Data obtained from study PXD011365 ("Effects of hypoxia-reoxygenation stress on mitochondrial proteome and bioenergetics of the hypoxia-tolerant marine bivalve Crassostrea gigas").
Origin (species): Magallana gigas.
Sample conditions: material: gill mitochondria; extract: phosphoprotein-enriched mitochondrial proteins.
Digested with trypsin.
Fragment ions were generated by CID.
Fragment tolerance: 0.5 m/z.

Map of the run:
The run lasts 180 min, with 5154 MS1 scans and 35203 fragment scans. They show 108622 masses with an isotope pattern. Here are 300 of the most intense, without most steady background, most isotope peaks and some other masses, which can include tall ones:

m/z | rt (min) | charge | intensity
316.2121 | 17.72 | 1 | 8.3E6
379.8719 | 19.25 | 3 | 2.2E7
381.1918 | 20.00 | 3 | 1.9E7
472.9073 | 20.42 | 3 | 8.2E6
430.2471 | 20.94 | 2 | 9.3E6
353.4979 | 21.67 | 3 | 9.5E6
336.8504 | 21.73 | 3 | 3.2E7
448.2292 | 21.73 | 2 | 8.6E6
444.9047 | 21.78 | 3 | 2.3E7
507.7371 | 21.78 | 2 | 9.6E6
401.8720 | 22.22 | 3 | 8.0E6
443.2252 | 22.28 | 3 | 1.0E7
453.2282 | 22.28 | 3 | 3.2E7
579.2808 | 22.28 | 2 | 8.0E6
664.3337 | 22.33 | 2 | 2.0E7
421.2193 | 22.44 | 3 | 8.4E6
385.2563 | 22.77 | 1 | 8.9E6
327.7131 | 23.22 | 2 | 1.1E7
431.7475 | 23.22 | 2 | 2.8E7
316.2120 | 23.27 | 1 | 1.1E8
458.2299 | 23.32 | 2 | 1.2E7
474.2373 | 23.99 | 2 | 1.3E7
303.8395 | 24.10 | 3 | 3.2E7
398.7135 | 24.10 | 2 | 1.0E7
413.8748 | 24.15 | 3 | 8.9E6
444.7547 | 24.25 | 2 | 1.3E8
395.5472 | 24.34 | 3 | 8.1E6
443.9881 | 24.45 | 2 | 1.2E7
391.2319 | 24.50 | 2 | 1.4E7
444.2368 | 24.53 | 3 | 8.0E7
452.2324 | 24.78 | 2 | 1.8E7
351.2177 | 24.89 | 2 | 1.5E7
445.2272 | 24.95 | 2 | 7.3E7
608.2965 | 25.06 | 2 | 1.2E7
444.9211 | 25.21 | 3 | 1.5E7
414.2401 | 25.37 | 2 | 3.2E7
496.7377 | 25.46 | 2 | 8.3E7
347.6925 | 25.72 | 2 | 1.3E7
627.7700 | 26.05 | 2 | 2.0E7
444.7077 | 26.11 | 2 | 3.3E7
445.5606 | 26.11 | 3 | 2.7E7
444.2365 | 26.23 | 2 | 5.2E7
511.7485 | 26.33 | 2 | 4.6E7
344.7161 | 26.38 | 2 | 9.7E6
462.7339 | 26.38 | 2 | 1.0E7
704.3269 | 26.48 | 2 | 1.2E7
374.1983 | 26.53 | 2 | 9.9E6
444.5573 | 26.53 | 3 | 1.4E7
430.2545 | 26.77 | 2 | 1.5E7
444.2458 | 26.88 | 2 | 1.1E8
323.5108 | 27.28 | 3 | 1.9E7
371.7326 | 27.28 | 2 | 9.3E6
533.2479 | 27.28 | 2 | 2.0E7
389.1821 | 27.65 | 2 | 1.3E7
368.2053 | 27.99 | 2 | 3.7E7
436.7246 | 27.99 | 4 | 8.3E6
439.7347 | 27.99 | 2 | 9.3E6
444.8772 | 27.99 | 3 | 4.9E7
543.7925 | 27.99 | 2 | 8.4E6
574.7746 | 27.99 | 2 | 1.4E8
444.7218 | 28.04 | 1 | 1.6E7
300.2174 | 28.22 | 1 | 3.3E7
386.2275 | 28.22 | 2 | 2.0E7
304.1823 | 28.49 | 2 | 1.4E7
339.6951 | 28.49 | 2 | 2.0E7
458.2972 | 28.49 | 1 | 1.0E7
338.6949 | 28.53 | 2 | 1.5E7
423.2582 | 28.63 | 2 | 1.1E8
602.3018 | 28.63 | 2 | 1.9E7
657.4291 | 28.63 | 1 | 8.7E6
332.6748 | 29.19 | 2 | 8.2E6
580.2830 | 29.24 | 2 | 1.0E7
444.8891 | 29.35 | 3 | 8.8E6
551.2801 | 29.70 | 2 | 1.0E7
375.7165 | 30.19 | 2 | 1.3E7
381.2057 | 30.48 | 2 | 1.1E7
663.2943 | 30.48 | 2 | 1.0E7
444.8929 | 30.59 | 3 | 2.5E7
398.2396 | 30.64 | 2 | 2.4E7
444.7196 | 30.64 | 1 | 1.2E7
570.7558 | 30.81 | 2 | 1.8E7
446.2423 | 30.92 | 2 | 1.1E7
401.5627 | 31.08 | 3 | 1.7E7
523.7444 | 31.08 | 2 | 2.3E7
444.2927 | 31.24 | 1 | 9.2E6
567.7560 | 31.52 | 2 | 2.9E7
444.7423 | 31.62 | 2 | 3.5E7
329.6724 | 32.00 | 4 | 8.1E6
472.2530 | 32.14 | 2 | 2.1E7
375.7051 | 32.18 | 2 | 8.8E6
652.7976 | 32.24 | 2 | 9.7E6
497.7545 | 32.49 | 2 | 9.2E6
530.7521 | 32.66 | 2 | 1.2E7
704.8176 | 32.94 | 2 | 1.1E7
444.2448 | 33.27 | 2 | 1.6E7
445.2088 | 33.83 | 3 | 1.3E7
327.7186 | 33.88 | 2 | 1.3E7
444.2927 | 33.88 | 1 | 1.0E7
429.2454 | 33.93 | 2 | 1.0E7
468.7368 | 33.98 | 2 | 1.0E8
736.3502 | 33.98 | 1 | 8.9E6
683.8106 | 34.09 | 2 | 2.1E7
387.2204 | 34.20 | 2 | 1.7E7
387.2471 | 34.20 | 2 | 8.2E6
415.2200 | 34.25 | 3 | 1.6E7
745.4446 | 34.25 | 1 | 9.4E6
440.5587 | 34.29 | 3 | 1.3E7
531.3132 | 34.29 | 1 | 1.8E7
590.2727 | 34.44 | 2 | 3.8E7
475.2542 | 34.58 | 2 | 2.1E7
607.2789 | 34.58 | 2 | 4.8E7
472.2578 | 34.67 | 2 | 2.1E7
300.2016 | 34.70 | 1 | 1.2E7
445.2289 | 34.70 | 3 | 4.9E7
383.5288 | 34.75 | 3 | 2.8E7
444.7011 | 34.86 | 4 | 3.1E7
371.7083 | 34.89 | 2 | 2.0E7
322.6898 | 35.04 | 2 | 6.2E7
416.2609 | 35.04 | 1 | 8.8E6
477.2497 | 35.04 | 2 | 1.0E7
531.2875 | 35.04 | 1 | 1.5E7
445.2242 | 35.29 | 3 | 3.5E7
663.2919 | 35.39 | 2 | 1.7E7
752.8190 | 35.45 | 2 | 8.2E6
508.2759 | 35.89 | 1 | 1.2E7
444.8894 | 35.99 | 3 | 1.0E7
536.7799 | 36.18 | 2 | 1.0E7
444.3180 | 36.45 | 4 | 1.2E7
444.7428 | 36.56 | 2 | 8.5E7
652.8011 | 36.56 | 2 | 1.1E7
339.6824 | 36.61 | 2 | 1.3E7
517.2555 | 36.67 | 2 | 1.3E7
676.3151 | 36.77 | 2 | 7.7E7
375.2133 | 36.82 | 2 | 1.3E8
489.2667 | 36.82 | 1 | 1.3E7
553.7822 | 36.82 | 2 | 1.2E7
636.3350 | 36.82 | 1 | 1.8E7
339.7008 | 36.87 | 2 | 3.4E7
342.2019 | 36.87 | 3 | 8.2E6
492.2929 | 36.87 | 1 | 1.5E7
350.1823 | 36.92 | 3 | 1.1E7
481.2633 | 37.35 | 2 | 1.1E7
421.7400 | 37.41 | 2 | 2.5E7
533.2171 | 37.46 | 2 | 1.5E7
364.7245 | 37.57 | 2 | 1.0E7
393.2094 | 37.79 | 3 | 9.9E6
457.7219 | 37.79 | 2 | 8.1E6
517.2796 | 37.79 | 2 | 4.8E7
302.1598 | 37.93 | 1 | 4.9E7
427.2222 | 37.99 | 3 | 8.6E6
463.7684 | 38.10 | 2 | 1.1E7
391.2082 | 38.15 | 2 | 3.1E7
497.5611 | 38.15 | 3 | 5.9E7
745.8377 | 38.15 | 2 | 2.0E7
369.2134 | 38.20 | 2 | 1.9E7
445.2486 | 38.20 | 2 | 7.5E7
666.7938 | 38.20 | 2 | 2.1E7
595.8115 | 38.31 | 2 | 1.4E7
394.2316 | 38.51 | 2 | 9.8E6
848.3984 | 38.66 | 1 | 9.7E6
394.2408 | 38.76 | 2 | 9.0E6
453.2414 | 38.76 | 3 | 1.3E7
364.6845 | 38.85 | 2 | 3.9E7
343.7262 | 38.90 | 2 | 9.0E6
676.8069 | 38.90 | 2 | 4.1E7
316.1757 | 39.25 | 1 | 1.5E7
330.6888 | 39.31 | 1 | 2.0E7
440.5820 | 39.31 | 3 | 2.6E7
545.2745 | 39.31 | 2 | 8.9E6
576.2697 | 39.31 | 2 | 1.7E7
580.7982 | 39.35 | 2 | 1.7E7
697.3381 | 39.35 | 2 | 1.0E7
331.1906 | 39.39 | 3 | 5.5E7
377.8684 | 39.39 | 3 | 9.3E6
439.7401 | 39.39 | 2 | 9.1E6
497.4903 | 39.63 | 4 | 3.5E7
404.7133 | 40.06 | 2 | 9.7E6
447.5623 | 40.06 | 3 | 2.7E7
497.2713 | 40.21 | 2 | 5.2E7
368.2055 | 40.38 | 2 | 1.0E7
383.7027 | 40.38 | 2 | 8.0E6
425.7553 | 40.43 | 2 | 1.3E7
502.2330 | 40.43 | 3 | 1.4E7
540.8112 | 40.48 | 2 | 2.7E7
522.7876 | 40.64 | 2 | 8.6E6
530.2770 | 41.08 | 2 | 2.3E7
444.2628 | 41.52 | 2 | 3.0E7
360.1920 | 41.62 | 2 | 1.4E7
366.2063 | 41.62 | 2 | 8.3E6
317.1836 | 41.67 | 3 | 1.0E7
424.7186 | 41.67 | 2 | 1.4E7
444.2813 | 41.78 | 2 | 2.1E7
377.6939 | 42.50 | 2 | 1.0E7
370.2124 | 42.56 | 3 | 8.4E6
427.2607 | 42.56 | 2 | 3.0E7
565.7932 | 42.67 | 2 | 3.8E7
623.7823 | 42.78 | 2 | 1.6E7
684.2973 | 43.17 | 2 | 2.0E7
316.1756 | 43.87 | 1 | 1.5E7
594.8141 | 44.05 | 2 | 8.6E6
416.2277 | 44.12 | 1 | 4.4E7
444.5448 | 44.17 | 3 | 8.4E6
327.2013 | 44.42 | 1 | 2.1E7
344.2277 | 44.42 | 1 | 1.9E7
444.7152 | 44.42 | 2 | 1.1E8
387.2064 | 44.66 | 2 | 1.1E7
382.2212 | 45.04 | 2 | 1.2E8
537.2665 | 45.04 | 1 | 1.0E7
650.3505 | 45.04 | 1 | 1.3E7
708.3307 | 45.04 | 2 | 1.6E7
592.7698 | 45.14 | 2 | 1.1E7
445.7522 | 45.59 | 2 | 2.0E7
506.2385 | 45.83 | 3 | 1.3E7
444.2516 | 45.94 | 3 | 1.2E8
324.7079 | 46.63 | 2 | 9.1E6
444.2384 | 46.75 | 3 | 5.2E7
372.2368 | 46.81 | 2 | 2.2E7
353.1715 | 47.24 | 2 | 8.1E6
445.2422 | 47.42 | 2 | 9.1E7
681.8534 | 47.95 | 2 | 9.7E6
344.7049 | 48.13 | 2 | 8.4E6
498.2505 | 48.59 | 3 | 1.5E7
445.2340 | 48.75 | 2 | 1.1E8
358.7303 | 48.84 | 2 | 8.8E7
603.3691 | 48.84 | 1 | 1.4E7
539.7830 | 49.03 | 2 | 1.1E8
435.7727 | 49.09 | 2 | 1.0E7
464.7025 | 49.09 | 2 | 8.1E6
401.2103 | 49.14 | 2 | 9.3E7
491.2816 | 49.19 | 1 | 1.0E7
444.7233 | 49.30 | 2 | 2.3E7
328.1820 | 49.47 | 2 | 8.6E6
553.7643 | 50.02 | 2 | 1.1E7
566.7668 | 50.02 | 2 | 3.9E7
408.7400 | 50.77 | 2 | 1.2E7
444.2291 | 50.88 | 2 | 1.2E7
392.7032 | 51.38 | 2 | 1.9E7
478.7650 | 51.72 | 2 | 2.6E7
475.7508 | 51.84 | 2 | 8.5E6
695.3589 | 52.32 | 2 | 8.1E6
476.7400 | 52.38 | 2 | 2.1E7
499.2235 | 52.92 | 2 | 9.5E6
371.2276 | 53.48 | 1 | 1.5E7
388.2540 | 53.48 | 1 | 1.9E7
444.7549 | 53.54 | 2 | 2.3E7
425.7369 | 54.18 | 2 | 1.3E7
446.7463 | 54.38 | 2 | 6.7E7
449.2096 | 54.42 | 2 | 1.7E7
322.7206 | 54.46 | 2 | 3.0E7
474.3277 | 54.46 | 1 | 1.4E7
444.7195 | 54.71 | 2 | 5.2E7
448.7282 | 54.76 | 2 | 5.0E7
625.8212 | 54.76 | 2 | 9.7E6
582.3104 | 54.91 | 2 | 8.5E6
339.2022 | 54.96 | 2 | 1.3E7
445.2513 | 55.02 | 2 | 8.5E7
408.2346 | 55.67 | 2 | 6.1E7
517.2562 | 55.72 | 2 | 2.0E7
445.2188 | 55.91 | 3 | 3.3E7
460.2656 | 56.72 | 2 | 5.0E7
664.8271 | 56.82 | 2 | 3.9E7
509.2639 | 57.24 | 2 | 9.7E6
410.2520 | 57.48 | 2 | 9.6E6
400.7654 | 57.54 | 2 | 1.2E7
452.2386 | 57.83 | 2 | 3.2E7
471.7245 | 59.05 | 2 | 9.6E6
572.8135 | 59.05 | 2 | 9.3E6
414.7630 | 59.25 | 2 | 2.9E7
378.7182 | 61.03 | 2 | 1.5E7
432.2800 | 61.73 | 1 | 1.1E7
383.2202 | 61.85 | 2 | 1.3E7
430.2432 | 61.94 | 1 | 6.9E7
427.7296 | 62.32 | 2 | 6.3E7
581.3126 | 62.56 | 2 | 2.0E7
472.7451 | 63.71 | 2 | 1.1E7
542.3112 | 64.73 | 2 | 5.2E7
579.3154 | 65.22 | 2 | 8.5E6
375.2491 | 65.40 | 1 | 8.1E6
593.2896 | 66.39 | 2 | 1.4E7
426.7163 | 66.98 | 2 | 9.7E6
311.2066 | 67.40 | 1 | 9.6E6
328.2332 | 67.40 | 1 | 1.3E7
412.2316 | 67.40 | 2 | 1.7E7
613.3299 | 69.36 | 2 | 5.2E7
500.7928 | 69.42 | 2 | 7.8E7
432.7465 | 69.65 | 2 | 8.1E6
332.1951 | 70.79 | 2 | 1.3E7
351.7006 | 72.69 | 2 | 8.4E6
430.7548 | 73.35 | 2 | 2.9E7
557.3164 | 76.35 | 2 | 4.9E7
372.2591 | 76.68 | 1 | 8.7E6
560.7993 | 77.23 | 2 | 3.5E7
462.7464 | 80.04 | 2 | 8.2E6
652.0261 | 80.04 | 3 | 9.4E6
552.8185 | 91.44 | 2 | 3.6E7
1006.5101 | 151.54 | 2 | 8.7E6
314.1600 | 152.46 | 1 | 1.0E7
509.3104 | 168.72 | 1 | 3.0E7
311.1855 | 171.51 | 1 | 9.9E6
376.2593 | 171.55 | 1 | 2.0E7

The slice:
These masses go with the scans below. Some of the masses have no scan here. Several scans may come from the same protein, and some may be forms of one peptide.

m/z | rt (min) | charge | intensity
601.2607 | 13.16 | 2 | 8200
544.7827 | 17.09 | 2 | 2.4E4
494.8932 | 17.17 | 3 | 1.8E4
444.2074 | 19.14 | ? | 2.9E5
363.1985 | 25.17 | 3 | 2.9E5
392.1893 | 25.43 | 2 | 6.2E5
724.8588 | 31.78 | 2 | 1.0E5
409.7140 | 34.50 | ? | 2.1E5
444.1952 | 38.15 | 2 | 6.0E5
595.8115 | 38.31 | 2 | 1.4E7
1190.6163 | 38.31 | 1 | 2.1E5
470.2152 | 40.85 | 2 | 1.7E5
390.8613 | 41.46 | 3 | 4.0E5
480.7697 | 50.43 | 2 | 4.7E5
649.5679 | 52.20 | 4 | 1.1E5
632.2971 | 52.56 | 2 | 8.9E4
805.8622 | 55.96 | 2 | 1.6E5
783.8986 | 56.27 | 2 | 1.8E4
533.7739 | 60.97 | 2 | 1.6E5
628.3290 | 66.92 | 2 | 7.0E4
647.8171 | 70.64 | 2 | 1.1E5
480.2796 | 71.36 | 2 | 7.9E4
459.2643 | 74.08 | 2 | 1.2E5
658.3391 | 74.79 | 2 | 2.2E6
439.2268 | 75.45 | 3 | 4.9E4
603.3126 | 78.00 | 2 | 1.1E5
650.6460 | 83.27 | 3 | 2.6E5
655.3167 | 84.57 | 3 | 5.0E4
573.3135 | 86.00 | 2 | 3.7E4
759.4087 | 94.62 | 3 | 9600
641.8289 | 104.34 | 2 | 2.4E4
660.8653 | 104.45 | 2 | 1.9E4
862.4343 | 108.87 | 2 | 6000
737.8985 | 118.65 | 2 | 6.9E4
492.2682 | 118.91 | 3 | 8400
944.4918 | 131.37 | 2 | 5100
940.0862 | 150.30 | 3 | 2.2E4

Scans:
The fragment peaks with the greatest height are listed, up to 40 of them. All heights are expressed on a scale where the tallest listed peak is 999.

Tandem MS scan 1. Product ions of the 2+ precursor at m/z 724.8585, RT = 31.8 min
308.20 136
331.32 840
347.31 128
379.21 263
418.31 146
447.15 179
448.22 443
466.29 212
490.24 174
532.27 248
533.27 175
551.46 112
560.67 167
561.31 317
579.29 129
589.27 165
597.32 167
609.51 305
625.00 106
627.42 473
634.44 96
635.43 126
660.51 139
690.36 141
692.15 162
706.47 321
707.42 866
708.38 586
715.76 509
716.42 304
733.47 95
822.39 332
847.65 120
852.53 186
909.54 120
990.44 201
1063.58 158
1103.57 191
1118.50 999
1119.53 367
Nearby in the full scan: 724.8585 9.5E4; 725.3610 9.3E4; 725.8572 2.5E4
Ion assignments:
331.32 y3
627.42 y6
852.53 y8
909.54 y9
1063.58 y11
532.27 y11++
589.27 y13++
625.00 y14++
660.51 y15++
597.32 b8
822.39 b10
990.44 b12
1118.50 b13
1103.57 y12-NH3
466.29 b6-NH3
579.29 b8-H2O
715.76 parent-H2O++
1119.53 b13 isotope
Ranked matches:
1. [Acetyl]-SAAGGPGGPQPAQPSK | 99%
Source protein: V-SNARE coiled-coil homology domain-containing protein (A0A8W8K4R1, Magallana gigas)

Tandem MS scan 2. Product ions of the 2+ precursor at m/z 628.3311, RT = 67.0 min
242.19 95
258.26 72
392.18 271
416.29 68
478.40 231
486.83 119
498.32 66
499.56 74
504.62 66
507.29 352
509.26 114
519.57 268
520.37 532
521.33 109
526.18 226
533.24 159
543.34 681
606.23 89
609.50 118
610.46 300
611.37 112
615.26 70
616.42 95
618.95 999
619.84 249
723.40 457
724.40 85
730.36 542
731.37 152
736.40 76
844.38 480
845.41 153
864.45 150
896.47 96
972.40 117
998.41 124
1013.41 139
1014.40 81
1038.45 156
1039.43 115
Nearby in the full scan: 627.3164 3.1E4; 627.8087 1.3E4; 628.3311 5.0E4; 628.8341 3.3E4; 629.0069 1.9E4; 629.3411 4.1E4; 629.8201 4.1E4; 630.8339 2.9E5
Ion assignments:
392.18 y3
520.37 y4
730.36 y6
844.38 y7
972.40 y8
486.83 y8++
543.34 y9++
526.18 b5
736.40 b7
864.45 b8
615.26 y5-H2O
509.26 b5-NH3
606.23 b6-NH3
498.32 a5
618.95 parent-H2O++
521.33 y4 isotope
731.37 y6 isotope
845.41 y7 isotope
Ranked matches:
1. AVLQNPLQGC[Carbamidomethyl]R | 99%
Source protein: Actin-related protein 2/3 complex subunit 5 (CGI_10000611, K1P137, Magallana gigas)

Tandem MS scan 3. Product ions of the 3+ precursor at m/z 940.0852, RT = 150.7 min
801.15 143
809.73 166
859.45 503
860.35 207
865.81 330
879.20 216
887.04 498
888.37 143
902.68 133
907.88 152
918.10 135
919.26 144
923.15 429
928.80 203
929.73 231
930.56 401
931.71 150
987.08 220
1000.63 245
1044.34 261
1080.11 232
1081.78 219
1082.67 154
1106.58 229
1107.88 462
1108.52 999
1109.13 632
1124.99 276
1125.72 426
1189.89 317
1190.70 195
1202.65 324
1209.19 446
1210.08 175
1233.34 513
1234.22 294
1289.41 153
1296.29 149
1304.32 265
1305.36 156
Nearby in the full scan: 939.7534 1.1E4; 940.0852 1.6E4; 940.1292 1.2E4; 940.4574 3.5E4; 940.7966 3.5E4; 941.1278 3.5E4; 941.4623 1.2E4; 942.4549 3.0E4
Ion assignments: no ion series assigned
Ranked matches: not identified

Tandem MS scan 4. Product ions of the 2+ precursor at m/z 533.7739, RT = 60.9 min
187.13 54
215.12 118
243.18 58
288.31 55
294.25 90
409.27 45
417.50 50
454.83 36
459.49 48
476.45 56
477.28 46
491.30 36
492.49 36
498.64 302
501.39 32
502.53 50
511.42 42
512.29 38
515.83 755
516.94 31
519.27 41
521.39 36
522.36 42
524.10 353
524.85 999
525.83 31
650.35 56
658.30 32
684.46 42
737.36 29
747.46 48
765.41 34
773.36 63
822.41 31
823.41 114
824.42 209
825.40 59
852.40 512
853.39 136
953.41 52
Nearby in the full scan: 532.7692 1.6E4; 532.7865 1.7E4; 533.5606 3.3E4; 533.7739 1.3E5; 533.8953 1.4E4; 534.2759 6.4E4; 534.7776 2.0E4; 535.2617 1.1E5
Ion assignments:
294.25 y2
409.27 y3
650.35 y5
765.41 y6
852.40 y7
953.41 y8
215.12 b2
658.30 b6
773.36 b7
519.27 y4-H2O
747.46 y6-H2O
187.13 a2
524.85 parent-H2O++
853.39 y7 isotope
Ranked matches:
1. LTSDIQDFK | 99%
Source protein: Mitochondrial potassium channel ATP-binding subunit (CGI_10015190, K1PYF9, Magallana gigas)

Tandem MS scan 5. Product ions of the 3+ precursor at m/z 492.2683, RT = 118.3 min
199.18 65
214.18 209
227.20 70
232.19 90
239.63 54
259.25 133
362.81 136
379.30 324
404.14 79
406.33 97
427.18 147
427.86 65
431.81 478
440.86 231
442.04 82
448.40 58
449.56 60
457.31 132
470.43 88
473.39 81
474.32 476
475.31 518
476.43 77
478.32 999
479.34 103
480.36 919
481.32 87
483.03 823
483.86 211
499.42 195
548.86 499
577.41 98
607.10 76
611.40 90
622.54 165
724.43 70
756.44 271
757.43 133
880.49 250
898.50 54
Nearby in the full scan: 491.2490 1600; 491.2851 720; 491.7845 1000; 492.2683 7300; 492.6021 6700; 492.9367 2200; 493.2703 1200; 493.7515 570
Ion assignments:
232.19 y2
379.30 y3
478.32 y4
239.63 y4++
577.41 y5
199.18 b2
611.40 b6
724.43 b7
362.81 b7++
406.33 b8++
898.50 b9
499.42 b10++
548.86 b11++
622.54 b12++
214.18 y2-H2O
880.49 b9-H2O
440.86 b9-H2O++
480.36 y9-H2O++ or b5-H2O
479.34 y4 isotope
Ranked matches:
1. TPDSPILSSVVFGR | 99%
Source protein: Dihydroorotate dehydrogenase (quinone), mitochondrial (A0A8W8JQE0, Magallana gigas)

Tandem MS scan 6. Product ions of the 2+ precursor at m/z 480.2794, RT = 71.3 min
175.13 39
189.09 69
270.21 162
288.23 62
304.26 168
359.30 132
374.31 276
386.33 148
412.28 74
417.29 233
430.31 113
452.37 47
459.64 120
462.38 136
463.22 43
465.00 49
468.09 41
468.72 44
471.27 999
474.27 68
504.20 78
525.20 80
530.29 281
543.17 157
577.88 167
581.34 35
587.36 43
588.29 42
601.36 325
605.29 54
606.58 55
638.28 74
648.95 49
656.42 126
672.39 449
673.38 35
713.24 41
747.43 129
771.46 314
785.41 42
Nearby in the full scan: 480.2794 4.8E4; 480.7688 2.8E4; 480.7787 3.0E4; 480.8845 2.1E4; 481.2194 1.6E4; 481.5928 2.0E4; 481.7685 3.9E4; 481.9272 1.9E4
Ion assignments:
175.13 y1
304.26 y2
417.29 y3
530.29 y4
601.36 y5
672.39 y6
771.46 y7
386.33 y7++
189.09 b2
288.23 b3
359.30 b4
430.31 b5
656.42 b7
785.41 b8
270.21 b3-H2O
412.28 b5-H2O
471.27 parent-H2O++
673.38 y6 isotope
Ranked matches:
1. STVAALLER | 99%
Source protein: Mitochondrial potassium channel ATP-binding subunit (CGI_10015190, K1PYF9, Magallana gigas)

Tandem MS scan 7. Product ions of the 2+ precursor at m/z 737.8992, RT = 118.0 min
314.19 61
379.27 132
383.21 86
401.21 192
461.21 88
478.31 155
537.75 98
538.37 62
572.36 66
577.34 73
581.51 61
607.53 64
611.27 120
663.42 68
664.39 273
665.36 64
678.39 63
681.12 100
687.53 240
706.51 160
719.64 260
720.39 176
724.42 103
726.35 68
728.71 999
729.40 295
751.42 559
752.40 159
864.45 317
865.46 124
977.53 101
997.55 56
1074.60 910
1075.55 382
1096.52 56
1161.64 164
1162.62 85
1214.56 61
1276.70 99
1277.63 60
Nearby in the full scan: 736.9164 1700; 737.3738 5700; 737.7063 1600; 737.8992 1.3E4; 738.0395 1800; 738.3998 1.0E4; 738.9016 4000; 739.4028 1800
The same neutral mass as scan 5, in a different charge state and at about the same time. Recurring here: that scan's b6, b7, y3, y4 and y5.
Ion assignments:
379.27 y3
478.31 y4
577.34 y5
664.39 y6
751.42 y7
864.45 y8
977.53 y9
1074.60 y10
537.75 y10++
1161.64 y11
581.51 y11++
1276.70 y12
687.53 y13++
314.19 b3
401.21 b4
611.27 b6
724.42 b7
997.55 b10
1096.52 b11
461.21 y4-NH3
572.36 y11-H2O++
678.39 y13-H2O++
383.21 b4-H2O
706.51 b7-H2O
728.71 parent-H2O++
665.36 y6 isotope
752.40 y7 isotope
865.46 y8 isotope
1075.55 y10 isotope
1162.62 y11 isotope
1277.63 y12 isotope
Ranked matches:
1. TPDSPILSSVVFGR | 99%
Source protein: Dihydroorotate dehydrogenase (quinone), mitochondrial (A0A8W8JQE0, Magallana gigas)

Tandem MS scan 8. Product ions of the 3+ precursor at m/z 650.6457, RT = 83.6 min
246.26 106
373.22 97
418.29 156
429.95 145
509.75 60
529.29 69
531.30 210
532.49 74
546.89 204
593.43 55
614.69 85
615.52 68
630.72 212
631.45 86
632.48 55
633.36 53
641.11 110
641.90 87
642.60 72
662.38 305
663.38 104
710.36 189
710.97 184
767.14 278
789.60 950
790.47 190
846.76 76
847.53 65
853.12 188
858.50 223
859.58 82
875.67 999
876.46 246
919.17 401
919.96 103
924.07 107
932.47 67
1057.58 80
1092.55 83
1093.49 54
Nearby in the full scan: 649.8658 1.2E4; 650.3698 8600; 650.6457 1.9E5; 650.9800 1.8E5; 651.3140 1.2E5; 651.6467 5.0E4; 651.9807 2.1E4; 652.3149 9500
Ion assignments:
246.26 y2
418.29 y4
531.30 y5
662.38 y6
858.50 y8
429.95 y8++
509.75 y9++
614.69 y11++
789.60 y14++
846.76 y15++
875.67 y16++
919.17 y17++
373.22 b4
932.47 b9
1092.55 b10
546.89 b10++
710.36 b13++
767.14 b14++
853.12 b16++
532.49 y5 isotope
663.38 y6 isotope
859.58 y8 isotope
1093.49 b10 isotope
Ranked matches:
1. LSGDPDHPIC[Carbamidomethyl]PVMLGDAR | 99%
Source protein: 2-amino-3-ketobutyrate coenzyme A ligase, mitochondrial (A0A8W8N4Y9, Magallana gigas)

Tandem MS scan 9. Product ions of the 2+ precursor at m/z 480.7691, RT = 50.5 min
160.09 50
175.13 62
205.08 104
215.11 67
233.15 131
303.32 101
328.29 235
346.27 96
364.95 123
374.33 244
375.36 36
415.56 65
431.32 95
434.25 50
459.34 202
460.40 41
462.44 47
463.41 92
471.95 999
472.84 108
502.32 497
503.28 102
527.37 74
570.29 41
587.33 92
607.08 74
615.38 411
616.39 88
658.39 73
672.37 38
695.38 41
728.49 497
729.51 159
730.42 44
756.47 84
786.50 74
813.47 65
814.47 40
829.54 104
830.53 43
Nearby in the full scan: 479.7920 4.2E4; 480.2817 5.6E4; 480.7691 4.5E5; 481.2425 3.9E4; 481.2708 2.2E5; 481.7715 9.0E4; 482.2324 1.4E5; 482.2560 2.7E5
Ion assignments:
175.13 y1
303.32 y2
374.33 y3
502.32 y4
615.38 y5
728.49 y6
364.95 y6++
829.54 y7
233.15 b2
346.27 b3
459.34 b4
587.33 b5
658.39 b6
786.50 b7
215.11 b2-H2O
328.29 b3-H2O
570.29 b5-NH3
205.08 a2
431.32 a4
471.95 parent-H2O++
375.36 y3 isotope
460.40 b4 isotope
503.28 y4 isotope
616.39 y5 isotope
729.51 y6 isotope
830.53 y7 isotope
Ranked matches:
1. MTLLQAQR | 99%
Source protein: Collagen alpha-6(VI) chain (CGI_10022004, K1Q9Z2, Magallana gigas)

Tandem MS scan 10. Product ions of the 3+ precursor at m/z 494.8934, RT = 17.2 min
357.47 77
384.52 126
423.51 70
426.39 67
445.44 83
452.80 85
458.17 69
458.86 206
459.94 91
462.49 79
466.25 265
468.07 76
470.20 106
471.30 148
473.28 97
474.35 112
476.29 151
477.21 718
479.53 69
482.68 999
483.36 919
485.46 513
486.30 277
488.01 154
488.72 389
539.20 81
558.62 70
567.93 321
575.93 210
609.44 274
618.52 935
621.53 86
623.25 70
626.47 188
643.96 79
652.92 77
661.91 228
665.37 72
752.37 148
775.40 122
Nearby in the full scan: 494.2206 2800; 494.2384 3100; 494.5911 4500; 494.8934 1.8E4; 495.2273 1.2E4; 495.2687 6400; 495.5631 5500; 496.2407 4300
Ion assignments:
665.37 y6
752.37 y7
445.44 y8++
488.72 y9++
567.93 y11++
618.52 y12++
661.91 y13++
652.92 y13-H2O++
Ranked matches:
1. C[Carbamidomethyl]STGTSHSYINAGK | 99%
Source protein: PH domain-containing protein (CGI_10006556, K1PMU7, Magallana gigas)

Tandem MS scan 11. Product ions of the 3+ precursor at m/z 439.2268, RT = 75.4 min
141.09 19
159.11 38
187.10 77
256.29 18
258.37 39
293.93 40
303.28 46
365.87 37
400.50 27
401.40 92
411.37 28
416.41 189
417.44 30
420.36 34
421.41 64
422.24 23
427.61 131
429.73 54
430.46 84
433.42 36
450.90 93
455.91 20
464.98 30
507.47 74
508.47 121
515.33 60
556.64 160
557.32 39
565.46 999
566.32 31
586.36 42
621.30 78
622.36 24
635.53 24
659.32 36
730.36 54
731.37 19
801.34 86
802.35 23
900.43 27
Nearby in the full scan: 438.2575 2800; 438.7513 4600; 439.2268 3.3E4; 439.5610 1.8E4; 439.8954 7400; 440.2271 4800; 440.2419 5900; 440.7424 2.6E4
Ion assignments:
303.28 y2
416.41 y3
515.33 y4
258.37 y4++
586.36 y5
659.32 b6
730.36 b7
365.87 b7++
801.34 b8
401.40 b8++
900.43 b9
450.90 b9++
507.47 b10++
427.61 y8-H2O++ or y8-NH3++
417.44 y3 isotope
731.37 b7 isotope
802.35 b8 isotope
Ranked matches:
1. MPESDVAAVIQR | 90%
Source protein: Sorting nexin-33 (CGI_10012219, K1PNG7, Magallana gigas)

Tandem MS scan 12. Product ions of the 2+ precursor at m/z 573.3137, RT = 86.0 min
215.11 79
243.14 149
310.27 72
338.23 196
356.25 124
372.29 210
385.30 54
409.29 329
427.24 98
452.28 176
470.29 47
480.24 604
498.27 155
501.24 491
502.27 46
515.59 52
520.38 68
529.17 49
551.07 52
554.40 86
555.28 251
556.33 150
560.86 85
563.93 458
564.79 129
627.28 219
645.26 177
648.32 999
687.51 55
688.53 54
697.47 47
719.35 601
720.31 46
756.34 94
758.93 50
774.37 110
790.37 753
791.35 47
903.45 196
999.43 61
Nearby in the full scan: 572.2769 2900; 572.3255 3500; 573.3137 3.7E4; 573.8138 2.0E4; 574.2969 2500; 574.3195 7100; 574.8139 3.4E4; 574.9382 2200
Ion assignments:
372.29 y3
501.24 y4
648.32 y5
719.35 y6
790.37 y7
903.45 y8
452.28 y8++
243.14 b2
356.25 b3
427.24 b4
498.27 b5
645.26 b6
774.37 b7
338.23 b3-H2O
409.29 b4-H2O
480.24 b5-H2O
627.28 b6-H2O
756.34 b7-H2O
215.11 a2
470.29 a5
563.93 parent-H2O++
502.27 y4 isotope
720.31 y6 isotope
791.35 y7 isotope
Ranked matches:
1. ELIAAFEPQK | 99%
Source protein: Phosphoinositide phospholipase C (A0A8W8NCW9, Magallana gigas)

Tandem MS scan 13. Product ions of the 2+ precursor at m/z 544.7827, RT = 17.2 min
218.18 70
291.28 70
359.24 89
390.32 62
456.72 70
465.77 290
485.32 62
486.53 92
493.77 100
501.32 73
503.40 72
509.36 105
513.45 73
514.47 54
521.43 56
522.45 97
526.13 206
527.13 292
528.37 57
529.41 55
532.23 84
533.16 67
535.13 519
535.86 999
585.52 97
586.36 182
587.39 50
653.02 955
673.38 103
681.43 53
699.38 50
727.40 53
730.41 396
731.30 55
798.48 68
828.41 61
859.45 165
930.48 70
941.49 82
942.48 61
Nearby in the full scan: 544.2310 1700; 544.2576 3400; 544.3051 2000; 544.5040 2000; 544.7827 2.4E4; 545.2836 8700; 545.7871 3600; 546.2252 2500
Ion assignments:
291.28 y3
390.32 y4
586.36 y6
673.38 y7
730.41 y8
859.45 y9
930.48 y10
465.77 y10++
509.36 y11++
359.24 b4
699.38 b8
798.48 b9
942.48 b11
456.72 y10-H2O++
485.32 b6-H2O
681.43 b8-H2O
535.86 parent-H2O++
587.39 y6 isotope
731.30 y8 isotope
Ranked matches:
1. ASAEGSPVVGSK | 99%
Source protein: Protein transport protein Sec31A (A0A8W8L6S0, Magallana gigas)

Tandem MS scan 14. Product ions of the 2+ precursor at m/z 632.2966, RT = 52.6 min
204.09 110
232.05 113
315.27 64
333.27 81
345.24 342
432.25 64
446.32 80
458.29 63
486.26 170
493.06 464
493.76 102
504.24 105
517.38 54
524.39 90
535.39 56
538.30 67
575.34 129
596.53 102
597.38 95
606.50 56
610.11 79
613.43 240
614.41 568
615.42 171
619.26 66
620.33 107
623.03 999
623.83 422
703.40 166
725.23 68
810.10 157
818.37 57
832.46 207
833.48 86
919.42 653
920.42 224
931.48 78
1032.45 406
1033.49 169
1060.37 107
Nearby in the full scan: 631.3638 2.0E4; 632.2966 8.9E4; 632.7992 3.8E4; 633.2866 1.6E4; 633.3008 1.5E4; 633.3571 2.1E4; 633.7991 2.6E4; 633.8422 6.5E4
Ion assignments:
333.27 y3
446.32 y4
575.34 y5
703.40 y6
832.46 y7
919.42 y8
1032.45 y9
232.05 b2
345.24 b3
432.25 b4
818.37 b7
931.48 b8
1060.37 b9
315.27 y3-H2O
204.09 y2 or a2
623.03 parent-H2O++
833.48 y7 isotope
920.42 y8 isotope
1033.49 y9 isotope
Ranked matches:
1. C[Carbamidomethyl]ALSEQELEGK | 99%
Source protein: Sushi domain-containing protein 2 (CGI_10028828, K1R0I5, Magallana gigas)

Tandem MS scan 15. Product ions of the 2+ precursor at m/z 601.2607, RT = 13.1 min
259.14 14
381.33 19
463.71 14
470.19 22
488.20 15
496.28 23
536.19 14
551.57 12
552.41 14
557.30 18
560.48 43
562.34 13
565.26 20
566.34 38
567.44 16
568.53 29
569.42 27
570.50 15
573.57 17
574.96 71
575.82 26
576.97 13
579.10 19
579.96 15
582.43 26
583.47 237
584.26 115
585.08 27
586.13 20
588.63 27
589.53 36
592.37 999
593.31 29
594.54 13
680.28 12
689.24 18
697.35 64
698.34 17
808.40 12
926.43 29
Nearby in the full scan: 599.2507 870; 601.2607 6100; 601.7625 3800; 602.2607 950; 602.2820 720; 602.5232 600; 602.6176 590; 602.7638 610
Ion assignments:
496.28 y4
583.47 y5
697.35 y6
926.43 y8
566.34 y5-NH3
592.37 parent-H2O++
567.44 y5-NH3 isotope
698.34 y6 isotope
Ranked matches:
1. QM[Oxidation]TQNSDFSK | 99%
Source protein: Sorting nexin-33 (CGI_10012219, K1PNG7, Magallana gigas)

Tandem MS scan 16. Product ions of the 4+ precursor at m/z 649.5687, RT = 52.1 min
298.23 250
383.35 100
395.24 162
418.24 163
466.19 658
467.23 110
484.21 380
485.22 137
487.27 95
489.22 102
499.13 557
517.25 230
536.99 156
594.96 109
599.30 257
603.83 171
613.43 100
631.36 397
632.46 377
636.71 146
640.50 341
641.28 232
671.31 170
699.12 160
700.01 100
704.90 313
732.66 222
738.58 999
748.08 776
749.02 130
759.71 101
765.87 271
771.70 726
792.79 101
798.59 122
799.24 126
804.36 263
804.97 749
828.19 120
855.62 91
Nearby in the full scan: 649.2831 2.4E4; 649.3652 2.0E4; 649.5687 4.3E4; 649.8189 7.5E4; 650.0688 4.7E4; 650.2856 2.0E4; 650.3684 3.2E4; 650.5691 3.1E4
Ion assignments:
489.22 y4
748.08 y14++
499.13 y14+++
804.97 y15++
855.62 y16++
704.90 y20+++
738.58 y21+++
771.70 y22+++
828.19 y24+++
383.35 b4
484.21 b5
671.31 y12++ or y19+++
485.22 b5 isotope
Ranked matches:
1. IAVVTTDGETNPGGADSYTKEEGKR | 99%
Source protein: Collagen alpha-6(VI) chain (CGI_10022004, K1Q9Z2, Magallana gigas)

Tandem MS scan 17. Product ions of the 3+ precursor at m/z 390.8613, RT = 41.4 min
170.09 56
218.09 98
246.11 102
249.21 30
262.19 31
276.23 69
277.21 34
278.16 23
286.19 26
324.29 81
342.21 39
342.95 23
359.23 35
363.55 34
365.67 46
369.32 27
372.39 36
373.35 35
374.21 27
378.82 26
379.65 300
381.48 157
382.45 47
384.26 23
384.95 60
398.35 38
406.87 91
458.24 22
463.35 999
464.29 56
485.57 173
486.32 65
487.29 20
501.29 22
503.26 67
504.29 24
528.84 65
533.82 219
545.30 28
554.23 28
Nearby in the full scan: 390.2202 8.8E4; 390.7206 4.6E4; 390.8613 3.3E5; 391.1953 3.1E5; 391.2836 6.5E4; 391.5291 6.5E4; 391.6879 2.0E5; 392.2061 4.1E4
Ion assignments:
262.19 y2
406.87 y7++
463.35 y8++
246.11 b2
218.09 a2
Ranked matches:
1. NMLQIGHDSR | 99%
Source protein: Sorting nexin-33 (CGI_10012219, K1PNG7, Magallana gigas)

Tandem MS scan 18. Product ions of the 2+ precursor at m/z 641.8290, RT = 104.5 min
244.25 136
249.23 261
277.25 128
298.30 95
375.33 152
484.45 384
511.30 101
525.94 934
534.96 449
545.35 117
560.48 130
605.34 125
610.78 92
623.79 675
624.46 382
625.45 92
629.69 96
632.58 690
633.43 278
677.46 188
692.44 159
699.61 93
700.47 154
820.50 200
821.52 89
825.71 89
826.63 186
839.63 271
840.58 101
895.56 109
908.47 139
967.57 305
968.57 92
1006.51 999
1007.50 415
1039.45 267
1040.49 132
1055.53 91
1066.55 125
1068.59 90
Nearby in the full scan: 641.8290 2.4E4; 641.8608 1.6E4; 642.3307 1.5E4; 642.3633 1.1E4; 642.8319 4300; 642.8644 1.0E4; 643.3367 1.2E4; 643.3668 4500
Ion assignments:
244.25 y2
375.33 y3
545.35 y5
692.44 y6
820.50 y7
1006.51 y9
560.48 y10++
277.25 b2
908.47 b8
1039.45 b9
249.23 a2
632.58 parent-H2O++
821.52 y7 isotope
1007.50 y9 isotope
1040.49 b9 isotope
Ranked matches:
1. YLGEQFGLMPK | 99%
Source protein: Glutathione S-transferase P 2 (CGI_10006718, K1PV52, Magallana gigas)

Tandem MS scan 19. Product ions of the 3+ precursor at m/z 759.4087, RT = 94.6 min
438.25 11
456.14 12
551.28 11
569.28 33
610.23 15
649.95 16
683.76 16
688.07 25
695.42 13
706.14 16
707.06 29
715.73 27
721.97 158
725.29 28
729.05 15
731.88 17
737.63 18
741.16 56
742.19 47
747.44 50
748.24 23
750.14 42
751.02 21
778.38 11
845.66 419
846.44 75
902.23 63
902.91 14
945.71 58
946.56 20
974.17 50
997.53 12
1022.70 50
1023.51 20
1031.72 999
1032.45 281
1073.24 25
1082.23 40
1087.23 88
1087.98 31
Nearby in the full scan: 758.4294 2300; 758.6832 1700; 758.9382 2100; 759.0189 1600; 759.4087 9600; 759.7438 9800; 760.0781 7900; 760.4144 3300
Ion assignments:
845.66 y17++
902.23 y18++
945.71 y19++
974.17 y20++
1031.72 y21++
1082.23 y22++
721.97 y22+++
1022.70 y21-H2O++
1073.24 y22-H2O++
569.28 b6-H2O
Ranked matches:
1. LTN[Deamidated]GSIPIIGVGGVSSGQEAYKK | 85%
Source protein: Dihydroorotate dehydrogenase (quinone), mitochondrial (A0A8W8JQE0, Magallana gigas)

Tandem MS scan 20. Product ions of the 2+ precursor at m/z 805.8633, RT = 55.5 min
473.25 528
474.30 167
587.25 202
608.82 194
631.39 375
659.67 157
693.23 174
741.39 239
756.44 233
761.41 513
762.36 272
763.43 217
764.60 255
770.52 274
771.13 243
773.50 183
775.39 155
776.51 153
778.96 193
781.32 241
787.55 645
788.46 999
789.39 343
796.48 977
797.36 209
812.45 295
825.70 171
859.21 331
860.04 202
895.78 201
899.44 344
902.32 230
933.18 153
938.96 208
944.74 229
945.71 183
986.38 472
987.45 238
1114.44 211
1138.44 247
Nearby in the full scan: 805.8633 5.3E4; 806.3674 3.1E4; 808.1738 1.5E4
Ion assignments:
473.25 y4
587.25 y5
812.45 y7
899.44 y8
986.38 y9
1114.44 y10
631.39 y11++
1138.44 b10
781.32 b7-H2O
796.48 parent-H2O++
474.30 y4 isotope
987.45 y9 isotope
Ranked matches:
1. DYAFQSSPQNPNSR | 99%
Source protein: Phosphoinositide phospholipase C (A0A8W8NCW9, Magallana gigas)

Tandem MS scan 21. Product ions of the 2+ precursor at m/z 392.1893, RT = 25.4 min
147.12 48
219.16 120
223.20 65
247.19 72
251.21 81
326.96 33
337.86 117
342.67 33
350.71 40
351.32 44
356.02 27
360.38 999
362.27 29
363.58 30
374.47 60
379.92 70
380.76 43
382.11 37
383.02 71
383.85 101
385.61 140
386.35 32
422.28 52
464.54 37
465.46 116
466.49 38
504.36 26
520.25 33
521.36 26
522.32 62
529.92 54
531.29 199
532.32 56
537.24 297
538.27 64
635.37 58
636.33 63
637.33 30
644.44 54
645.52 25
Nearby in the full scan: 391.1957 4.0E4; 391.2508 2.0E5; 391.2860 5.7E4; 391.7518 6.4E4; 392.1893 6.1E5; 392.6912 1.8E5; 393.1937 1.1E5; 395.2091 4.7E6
Ion assignments:
147.12 y1
351.32 y3
422.28 y4
537.24 y5
636.33 y6
247.19 b2
362.27 b3
637.33 b6
520.25 y5-NH3
219.16 a2
538.27 y5 isotope
Ranked matches:
1. M[Oxidation]VDAGFK | 99%
Source protein: 2-amino-3-ketobutyrate coenzyme A ligase, mitochondrial (A0A8W8N4Y9, Magallana gigas)

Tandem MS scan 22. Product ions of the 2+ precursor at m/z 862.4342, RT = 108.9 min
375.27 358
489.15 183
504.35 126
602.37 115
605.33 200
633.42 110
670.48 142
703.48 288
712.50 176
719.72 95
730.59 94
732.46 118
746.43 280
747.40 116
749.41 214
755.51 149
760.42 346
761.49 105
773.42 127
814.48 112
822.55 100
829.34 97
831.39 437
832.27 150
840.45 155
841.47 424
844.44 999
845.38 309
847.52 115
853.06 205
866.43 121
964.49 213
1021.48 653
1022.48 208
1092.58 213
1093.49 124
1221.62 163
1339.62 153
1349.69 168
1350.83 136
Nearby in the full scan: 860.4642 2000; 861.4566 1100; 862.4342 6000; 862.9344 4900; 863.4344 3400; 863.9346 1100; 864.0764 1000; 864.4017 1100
Ion assignments:
375.27 y3
504.35 y4
605.33 y5
964.49 y8
1021.48 y9
1092.58 y10
1221.62 y11
749.41 y13++
703.48 b6
760.42 b7
1349.69 b12
847.52 y7-H2O
602.37 y11-H2O++
841.47 b8-H2O
732.46 a7
761.49 b7 isotope
1022.48 y9 isotope
1093.49 y10 isotope
1350.83 b12 isotope
Ranked matches:
1. LIFEEAGVPYTEPMK | 99%
Source protein: Glutathione S-transferase P 2 (CGI_10006718, K1PV52, Magallana gigas)

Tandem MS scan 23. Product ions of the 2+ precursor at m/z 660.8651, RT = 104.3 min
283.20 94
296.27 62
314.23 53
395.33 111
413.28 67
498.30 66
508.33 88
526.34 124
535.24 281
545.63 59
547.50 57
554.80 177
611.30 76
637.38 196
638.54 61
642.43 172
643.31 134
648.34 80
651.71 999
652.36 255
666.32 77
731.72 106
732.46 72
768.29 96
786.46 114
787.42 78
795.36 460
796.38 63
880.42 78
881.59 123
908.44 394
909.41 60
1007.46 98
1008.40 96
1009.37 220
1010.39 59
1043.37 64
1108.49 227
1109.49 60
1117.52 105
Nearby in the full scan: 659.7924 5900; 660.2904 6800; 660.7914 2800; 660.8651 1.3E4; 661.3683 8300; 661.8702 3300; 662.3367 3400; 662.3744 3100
Ion assignments:
535.24 y5
666.32 y6
795.36 y7
908.44 y8
1007.46 y9
1108.49 y10
554.80 y10++
611.30 y11++
314.23 b3
413.28 b4
526.34 b5
786.46 b7
1117.52 b10
296.27 b3-H2O
395.33 b4-H2O
508.33 b5-H2O
637.38 b6-H2O
498.30 a5
651.71 parent-H2O++
638.54 b6-H2O isotope
796.38 y7 isotope
909.41 y8 isotope
1109.49 y10 isotope
Ranked matches:
1. VLTVLEMPYAGK | 99%
Source protein: Glutamate receptor, ionotropic kainate 2 (A0A8W8J3Q2, Magallana gigas)

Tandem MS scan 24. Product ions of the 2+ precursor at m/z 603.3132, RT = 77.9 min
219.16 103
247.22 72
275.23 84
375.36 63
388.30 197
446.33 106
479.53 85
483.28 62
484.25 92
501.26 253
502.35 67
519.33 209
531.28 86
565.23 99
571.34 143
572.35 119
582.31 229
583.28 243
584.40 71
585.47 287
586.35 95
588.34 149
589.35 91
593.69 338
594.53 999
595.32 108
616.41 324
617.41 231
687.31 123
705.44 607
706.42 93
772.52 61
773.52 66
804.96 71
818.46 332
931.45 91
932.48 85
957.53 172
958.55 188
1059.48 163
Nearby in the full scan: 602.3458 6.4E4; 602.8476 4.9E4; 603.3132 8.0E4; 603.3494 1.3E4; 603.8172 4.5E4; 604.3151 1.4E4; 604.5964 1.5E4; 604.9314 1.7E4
Ion assignments:
275.23 y2
519.33 y4
705.44 y6
818.46 y7
531.28 y9++
501.26 b5
687.31 b7
931.45 b9
1059.48 b10
588.34 y5-H2O
483.28 b5-H2O
484.25 b5-NH3
582.31 b6-H2O
583.28 b6-NH3
388.30 y3 or b4
594.53 parent-H2O++
584.40 b6-NH3 isotope
706.42 y6 isotope
Ranked matches:
1. GSNELVSMIQK | 99%
Source protein: Delta-1-pyrroline-5-carboxylate synthase (A0A8W8IKS0, Magallana gigas)

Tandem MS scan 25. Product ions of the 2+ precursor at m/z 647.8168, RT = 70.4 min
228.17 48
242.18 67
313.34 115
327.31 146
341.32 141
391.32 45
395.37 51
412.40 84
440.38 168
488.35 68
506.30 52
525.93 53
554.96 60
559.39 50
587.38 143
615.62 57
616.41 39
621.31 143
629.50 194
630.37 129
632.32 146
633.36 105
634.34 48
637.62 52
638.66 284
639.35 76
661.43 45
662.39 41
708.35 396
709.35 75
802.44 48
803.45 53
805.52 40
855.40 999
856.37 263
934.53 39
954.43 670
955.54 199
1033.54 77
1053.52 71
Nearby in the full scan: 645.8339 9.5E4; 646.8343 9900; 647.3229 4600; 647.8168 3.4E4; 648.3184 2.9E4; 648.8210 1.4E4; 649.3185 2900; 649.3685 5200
Ion assignments:
391.32 y3
506.30 y4
621.31 y5
708.35 y6
855.40 y7
954.43 y8
1053.52 y9
242.18 b3
341.32 b4
440.38 b5
587.38 b6
488.35 y4-H2O
313.34 a4
412.40 a5
559.39 a6
638.66 parent-H2O++
709.35 y6 isotope
856.37 y7 isotope
955.54 y8 isotope
Ranked matches:
1. IGAVVFSDDSER | 99%
Source protein: Collagen alpha-6(VI) chain (CGI_10022004, K1Q9Z2, Magallana gigas)

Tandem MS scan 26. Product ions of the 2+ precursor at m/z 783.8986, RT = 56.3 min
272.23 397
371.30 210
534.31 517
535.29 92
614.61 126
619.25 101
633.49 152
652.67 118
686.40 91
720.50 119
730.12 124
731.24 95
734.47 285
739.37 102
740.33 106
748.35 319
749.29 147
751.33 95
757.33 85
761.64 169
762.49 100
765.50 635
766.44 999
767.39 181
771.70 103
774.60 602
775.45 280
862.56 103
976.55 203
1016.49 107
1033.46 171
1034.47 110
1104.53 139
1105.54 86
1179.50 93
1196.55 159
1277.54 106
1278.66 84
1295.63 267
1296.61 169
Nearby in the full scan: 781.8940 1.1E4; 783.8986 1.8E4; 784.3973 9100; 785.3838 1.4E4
Ion assignments:
272.23 y2
371.30 y3
534.31 y4
633.49 y5
734.47 y6
862.56 y7
976.55 y8
1104.53 y9
1033.46 b9
1196.55 b10
1295.63 b11
1016.49 b9-NH3
1179.50 b10-NH3
1277.54 b11-H2O
774.60 parent-H2O++
535.29 y4 isotope
1034.47 b9 isotope
1105.54 y9 isotope
1296.61 b11 isotope
Ranked matches:
1. YVAEQNQTVYVPR | 99%
Source protein: Ras modification protein ERF4 (A0A8W8IPS2, Magallana gigas)

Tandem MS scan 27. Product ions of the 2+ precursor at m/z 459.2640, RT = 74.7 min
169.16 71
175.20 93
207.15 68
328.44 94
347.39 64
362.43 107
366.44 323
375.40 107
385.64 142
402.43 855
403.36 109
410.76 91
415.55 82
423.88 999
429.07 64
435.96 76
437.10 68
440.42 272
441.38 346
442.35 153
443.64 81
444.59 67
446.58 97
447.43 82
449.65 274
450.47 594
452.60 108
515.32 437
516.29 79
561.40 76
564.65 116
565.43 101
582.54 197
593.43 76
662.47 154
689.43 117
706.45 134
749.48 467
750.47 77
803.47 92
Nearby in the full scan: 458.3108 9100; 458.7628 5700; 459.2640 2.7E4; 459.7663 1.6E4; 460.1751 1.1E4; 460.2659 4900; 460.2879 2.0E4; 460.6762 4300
Ion assignments:
175.20 y1
402.43 y3
515.32 y4
662.47 y5
749.48 y6
375.40 y6++
423.88 y7++
169.16 b2
366.44 y6-H2O++
450.47 parent-H2O++
750.47 y6 isotope
Ranked matches:
1. APSFINLR | 99%
Source protein: Calpain-A (CGI_10026186, K1Q056, Magallana gigas)

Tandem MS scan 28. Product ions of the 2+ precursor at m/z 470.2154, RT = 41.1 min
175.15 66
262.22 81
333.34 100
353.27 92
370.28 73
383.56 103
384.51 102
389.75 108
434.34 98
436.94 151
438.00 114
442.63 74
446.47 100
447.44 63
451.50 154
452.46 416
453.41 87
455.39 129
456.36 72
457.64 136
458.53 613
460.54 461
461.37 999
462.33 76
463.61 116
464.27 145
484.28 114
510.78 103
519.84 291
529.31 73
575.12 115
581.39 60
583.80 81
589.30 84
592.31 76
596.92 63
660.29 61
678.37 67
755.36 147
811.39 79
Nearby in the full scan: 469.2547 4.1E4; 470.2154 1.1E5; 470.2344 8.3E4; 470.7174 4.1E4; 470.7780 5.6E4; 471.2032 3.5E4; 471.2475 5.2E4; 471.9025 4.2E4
Ion assignments:
262.22 y2
333.34 y3
464.27 y4
592.31 y5
370.28 y6++
678.37 b6
589.30 b5-H2O
660.29 b6-H2O
461.37 parent-H2O++
Ranked matches:
1. EAFQMADK | 90%
Source protein: Phosphoinositide phospholipase C (A0A8W8NCW9, Magallana gigas)

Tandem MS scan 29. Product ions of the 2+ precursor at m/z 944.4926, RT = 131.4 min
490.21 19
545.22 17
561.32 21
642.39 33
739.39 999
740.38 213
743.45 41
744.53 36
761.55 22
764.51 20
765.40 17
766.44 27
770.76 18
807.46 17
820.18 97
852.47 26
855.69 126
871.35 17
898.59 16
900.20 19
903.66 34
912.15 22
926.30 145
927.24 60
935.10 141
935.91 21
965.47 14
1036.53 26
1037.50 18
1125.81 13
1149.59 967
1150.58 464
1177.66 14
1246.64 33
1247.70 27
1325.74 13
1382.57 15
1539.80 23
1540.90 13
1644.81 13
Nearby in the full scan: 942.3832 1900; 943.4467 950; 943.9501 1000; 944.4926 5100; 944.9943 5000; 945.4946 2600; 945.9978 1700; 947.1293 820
Ion assignments:
642.39 y6
739.39 y7
852.47 y8
965.47 b8
1036.53 b9
1149.59 b10
1246.64 b11
1539.80 b14
820.18 b15++
855.69 b16++
1325.74 b12-H2O
935.10 parent-H2O++
740.38 y7 isotope
1150.58 b10 isotope
1247.70 b11 isotope
1540.90 b14 isotope
Ranked matches:
1. SRPYLFSNALPPPVVAC[Carbamidomethyl] | 99%
Source protein: 2-amino-3-ketobutyrate coenzyme A ligase, mitochondrial (A0A8W8N4Y9, Magallana gigas)

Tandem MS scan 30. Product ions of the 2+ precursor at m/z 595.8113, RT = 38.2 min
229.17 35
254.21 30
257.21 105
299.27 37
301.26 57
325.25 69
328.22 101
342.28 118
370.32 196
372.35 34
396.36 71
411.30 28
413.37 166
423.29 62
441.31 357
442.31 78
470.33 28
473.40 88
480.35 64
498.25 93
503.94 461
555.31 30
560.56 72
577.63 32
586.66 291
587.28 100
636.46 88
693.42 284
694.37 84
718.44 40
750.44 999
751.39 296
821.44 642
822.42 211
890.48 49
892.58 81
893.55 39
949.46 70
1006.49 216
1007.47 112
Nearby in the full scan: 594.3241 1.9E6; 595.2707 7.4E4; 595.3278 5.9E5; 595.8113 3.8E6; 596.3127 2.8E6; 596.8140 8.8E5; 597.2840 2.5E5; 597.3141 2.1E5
Ion assignments:
301.26 y3
372.35 y4
473.40 y5
636.46 y6
693.42 y7
750.44 y8
821.44 y9
411.30 y9++
892.58 y10
949.46 y11
1006.49 y12
503.94 y12++
560.56 y13++
299.27 b4
370.32 b5
441.31 b6
498.25 b7
555.31 b8
718.44 b9
890.48 b11
423.29 b6-H2O
480.35 b7-H2O
342.28 a5
413.37 a6
470.33 a7
586.66 parent-H2O++
442.31 b6 isotope
694.37 y7 isotope
751.39 y8 isotope
822.42 y9 isotope
893.55 y10 isotope
1007.47 y12 isotope
Ranked matches:
1. ALGGAAGGYTAGPK | 99%
Source protein: 2-amino-3-ketobutyrate coenzyme A ligase, mitochondrial (A0A8W8N4Y9, Magallana gigas)

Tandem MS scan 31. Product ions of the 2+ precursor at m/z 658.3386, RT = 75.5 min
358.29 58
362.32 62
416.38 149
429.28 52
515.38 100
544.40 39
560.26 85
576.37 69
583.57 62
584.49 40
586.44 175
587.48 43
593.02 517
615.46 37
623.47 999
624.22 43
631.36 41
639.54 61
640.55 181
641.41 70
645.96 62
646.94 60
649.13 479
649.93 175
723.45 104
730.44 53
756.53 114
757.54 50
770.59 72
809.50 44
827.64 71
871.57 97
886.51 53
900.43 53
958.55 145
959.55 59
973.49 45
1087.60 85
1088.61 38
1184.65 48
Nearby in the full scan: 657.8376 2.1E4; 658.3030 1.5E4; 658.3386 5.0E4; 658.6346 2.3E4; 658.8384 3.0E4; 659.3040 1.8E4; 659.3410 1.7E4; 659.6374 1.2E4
The same neutral mass as scan 11, in a different charge state and at about the same time. Shared peaks include that scan's b7, b9, y3, y4 and y5.
Ion assignments:
416.38 y3
515.38 y4
586.44 y5
756.53 y7
871.57 y8
958.55 y9
1087.60 y10
544.40 y10++
1184.65 y11
593.02 y11++
358.29 b3
560.26 b5
730.44 b7
900.43 b9
639.54 y6-H2O
631.36 a6
649.13 parent-H2O++
587.48 y5 isotope
757.54 y7 isotope
959.55 y9 isotope
1088.61 y10 isotope
Ranked matches:
1. MPESDVAAVIQR | 99%
Source protein: Sorting nexin-33 (CGI_10012219, K1PNG7, Magallana gigas)

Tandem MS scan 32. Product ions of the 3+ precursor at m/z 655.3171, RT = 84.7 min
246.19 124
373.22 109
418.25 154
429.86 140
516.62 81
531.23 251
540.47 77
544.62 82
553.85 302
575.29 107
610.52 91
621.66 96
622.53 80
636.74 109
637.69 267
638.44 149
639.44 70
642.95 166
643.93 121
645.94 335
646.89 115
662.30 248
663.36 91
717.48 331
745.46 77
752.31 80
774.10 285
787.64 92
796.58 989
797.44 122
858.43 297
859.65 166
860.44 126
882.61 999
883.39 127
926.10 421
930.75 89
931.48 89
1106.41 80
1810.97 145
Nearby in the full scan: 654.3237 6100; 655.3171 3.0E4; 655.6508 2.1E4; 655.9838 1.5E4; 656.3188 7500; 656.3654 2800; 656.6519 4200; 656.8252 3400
Against scan 8, this peptide measures about 14.01 Da heavier. Shared peaks include that scan's b4, y2, y4, y5, y6, y8 and y8++. Shifted by that mass, divided by the ion's charge: scan 8's b10 to 1106.41, b10++ to 553.85, b13++ to 717.48, b14++ to 774.10, y9++ to 516.62.
Ion assignments:
246.19 y2
418.25 y4
531.23 y5
662.30 y6
858.43 y8
429.86 y8++
516.62 y9++
621.66 y11++
796.58 y14++
882.61 y16++
926.10 y17++
373.22 b4
1106.41 b10
553.85 b10++
717.48 b13++
774.10 b14++
642.95 b12-H2O++
663.36 y6 isotope
Ranked matches:
1. LSGDPDHPIC[Propionamide]PVMLGDAR | 90%
Source protein: 2-amino-3-ketobutyrate coenzyme A ligase, mitochondrial (A0A8W8N4Y9, Magallana gigas)

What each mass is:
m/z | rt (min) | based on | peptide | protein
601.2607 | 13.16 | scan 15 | QM[Oxidation]TQNSDFSK | Sorting nexin-33 (K1PNG7)
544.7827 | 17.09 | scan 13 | ASAEGSPVVGSK | Protein transport protein Sec31A (A0A8W8L6S0)
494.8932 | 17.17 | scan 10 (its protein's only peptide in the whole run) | C[Carbamidomethyl]STGTSHSYINAGK | PH domain-containing protein (K1PMU7) (rests on one peptide)
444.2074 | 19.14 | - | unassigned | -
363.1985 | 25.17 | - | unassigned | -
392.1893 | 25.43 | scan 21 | M[Oxidation]VDAGFK | 2-amino-3-ketobutyrate coenzyme A ligase, mitochondrial (A0A8W8N4Y9)
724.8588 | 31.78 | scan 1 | [Acetyl]-SAAGGPGGPQPAQPSK | V-SNARE coiled-coil homology domain-containing protein (A0A8W8K4R1)
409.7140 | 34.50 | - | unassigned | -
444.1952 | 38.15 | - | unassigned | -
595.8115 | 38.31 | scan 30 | ALGGAAGGYTAGPK | 2-amino-3-ketobutyrate coenzyme A ligase, mitochondrial (A0A8W8N4Y9)
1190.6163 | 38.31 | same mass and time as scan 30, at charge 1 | ALGGAAGGYTAGPK | 2-amino-3-ketobutyrate coenzyme A ligase, mitochondrial (A0A8W8N4Y9)
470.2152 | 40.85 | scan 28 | EAFQMADK | Phosphoinositide phospholipase C (A0A8W8NCW9)
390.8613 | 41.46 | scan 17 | NMLQIGHDSR | Sorting nexin-33 (K1PNG7)
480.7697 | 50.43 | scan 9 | MTLLQAQR | Collagen alpha-6(VI) chain (K1Q9Z2)
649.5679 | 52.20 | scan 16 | IAVVTTDGETNPGGADSYTKEEGKR | Collagen alpha-6(VI) chain (K1Q9Z2)
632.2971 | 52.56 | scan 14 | C[Carbamidomethyl]ALSEQELEGK | Sushi domain-containing protein 2 (K1R0I5)
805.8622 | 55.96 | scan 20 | DYAFQSSPQNPNSR | Phosphoinositide phospholipase C (A0A8W8NCW9)
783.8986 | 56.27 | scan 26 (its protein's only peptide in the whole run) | YVAEQNQTVYVPR | Ras modification protein ERF4 (A0A8W8IPS2) (rests on one peptide)
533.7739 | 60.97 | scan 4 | LTSDIQDFK | Mitochondrial potassium channel ATP-binding subunit (K1PYF9)
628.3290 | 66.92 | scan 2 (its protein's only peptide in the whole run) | AVLQNPLQGC[Carbamidomethyl]R | Actin-related protein 2/3 complex subunit 5 (K1P137) (rests on one peptide)
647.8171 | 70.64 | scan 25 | IGAVVFSDDSER | Collagen alpha-6(VI) chain (K1Q9Z2)
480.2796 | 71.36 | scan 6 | STVAALLER | Mitochondrial potassium channel ATP-binding subunit (K1PYF9)
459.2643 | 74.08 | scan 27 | APSFINLR | Calpain-A (K1Q056)
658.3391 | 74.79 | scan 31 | MPESDVAAVIQR | Sorting nexin-33 (K1PNG7)
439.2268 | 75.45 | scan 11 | MPESDVAAVIQR | Sorting nexin-33 (K1PNG7)
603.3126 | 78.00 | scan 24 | GSNELVSMIQK | Delta-1-pyrroline-5-carboxylate synthase (A0A8W8IKS0)
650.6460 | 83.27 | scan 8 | LSGDPDHPIC[Carbamidomethyl]PVMLGDAR | 2-amino-3-ketobutyrate coenzyme A ligase, mitochondrial (A0A8W8N4Y9)
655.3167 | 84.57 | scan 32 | LSGDPDHPIC[Propionamide]PVMLGDAR | 2-amino-3-ketobutyrate coenzyme A ligase, mitochondrial (A0A8W8N4Y9)
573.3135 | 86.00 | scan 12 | ELIAAFEPQK | Phosphoinositide phospholipase C (A0A8W8NCW9)
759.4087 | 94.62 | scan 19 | LTN[Deamidated]GSIPIIGVGGVSSGQEAYKK | Dihydroorotate dehydrogenase (quinone), mitochondrial (A0A8W8JQE0)
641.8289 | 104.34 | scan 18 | YLGEQFGLMPK | Glutathione S-transferase P 2 (K1PV52)
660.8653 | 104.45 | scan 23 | VLTVLEMPYAGK | Glutamate receptor, ionotropic kainate 2 (A0A8W8J3Q2)
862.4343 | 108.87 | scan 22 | LIFEEAGVPYTEPMK | Glutathione S-transferase P 2 (K1PV52)
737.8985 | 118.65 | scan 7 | TPDSPILSSVVFGR | Dihydroorotate dehydrogenase (quinone), mitochondrial (A0A8W8JQE0)
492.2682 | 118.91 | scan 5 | TPDSPILSSVVFGR | Dihydroorotate dehydrogenase (quinone), mitochondrial (A0A8W8JQE0)
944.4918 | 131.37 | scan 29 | SRPYLFSNALPPPVVAC[Carbamidomethyl] | 2-amino-3-ketobutyrate coenzyme A ligase, mitochondrial (A0A8W8N4Y9)
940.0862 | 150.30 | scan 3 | unassigned | -

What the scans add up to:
- Scans 4 and 6: 2 peptides of Mitochondrial potassium channel ATP-binding subunit (CGI_10015190, K1PYF9, Magallana gigas). These scans cover residues 229-237 and 488-496 of its 700 residues.
- Scans 5, 7 and 19: 2 peptides of Dihydroorotate dehydrogenase (quinone), mitochondrial (A0A8W8JQE0, Magallana gigas). These scans cover residues 78-91 and 323-345 of its 396 residues.
- Scans 8, 21, 29, 30 and 32: 4 peptides of 2-amino-3-ketobutyrate coenzyme A ligase, mitochondrial (A0A8W8N4Y9, Magallana gigas). These scans cover residues 267-280, 290-306 and 335-359 of its 421 residues.
- Scans 9, 16 and 25: 3 peptides of Collagen alpha-6(VI) chain (CGI_10022004, K1Q9Z2, Magallana gigas). These scans cover residues 421-453 and 571-582 of its 710 residues.
- Scans 11, 15, 17 and 31: 3 peptides of Sorting nexin-33 (CGI_10012219, K1PNG7, Magallana gigas). These scans cover residues 239-248, 467-476 and 581-592 of its 647 residues.
- Scans 12, 20 and 28: 3 peptides of Phosphoinositide phospholipase C (A0A8W8NCW9, Magallana gigas). These scans cover residues 164-171, 272-281 and 394-407 of its 762 residues.
- Scans 18 and 22: 2 peptides of Glutathione S-transferase P 2 (CGI_10006718, K1PV52, Magallana gigas). These scans cover residues 22-36 and 77-87 of its 240 residues.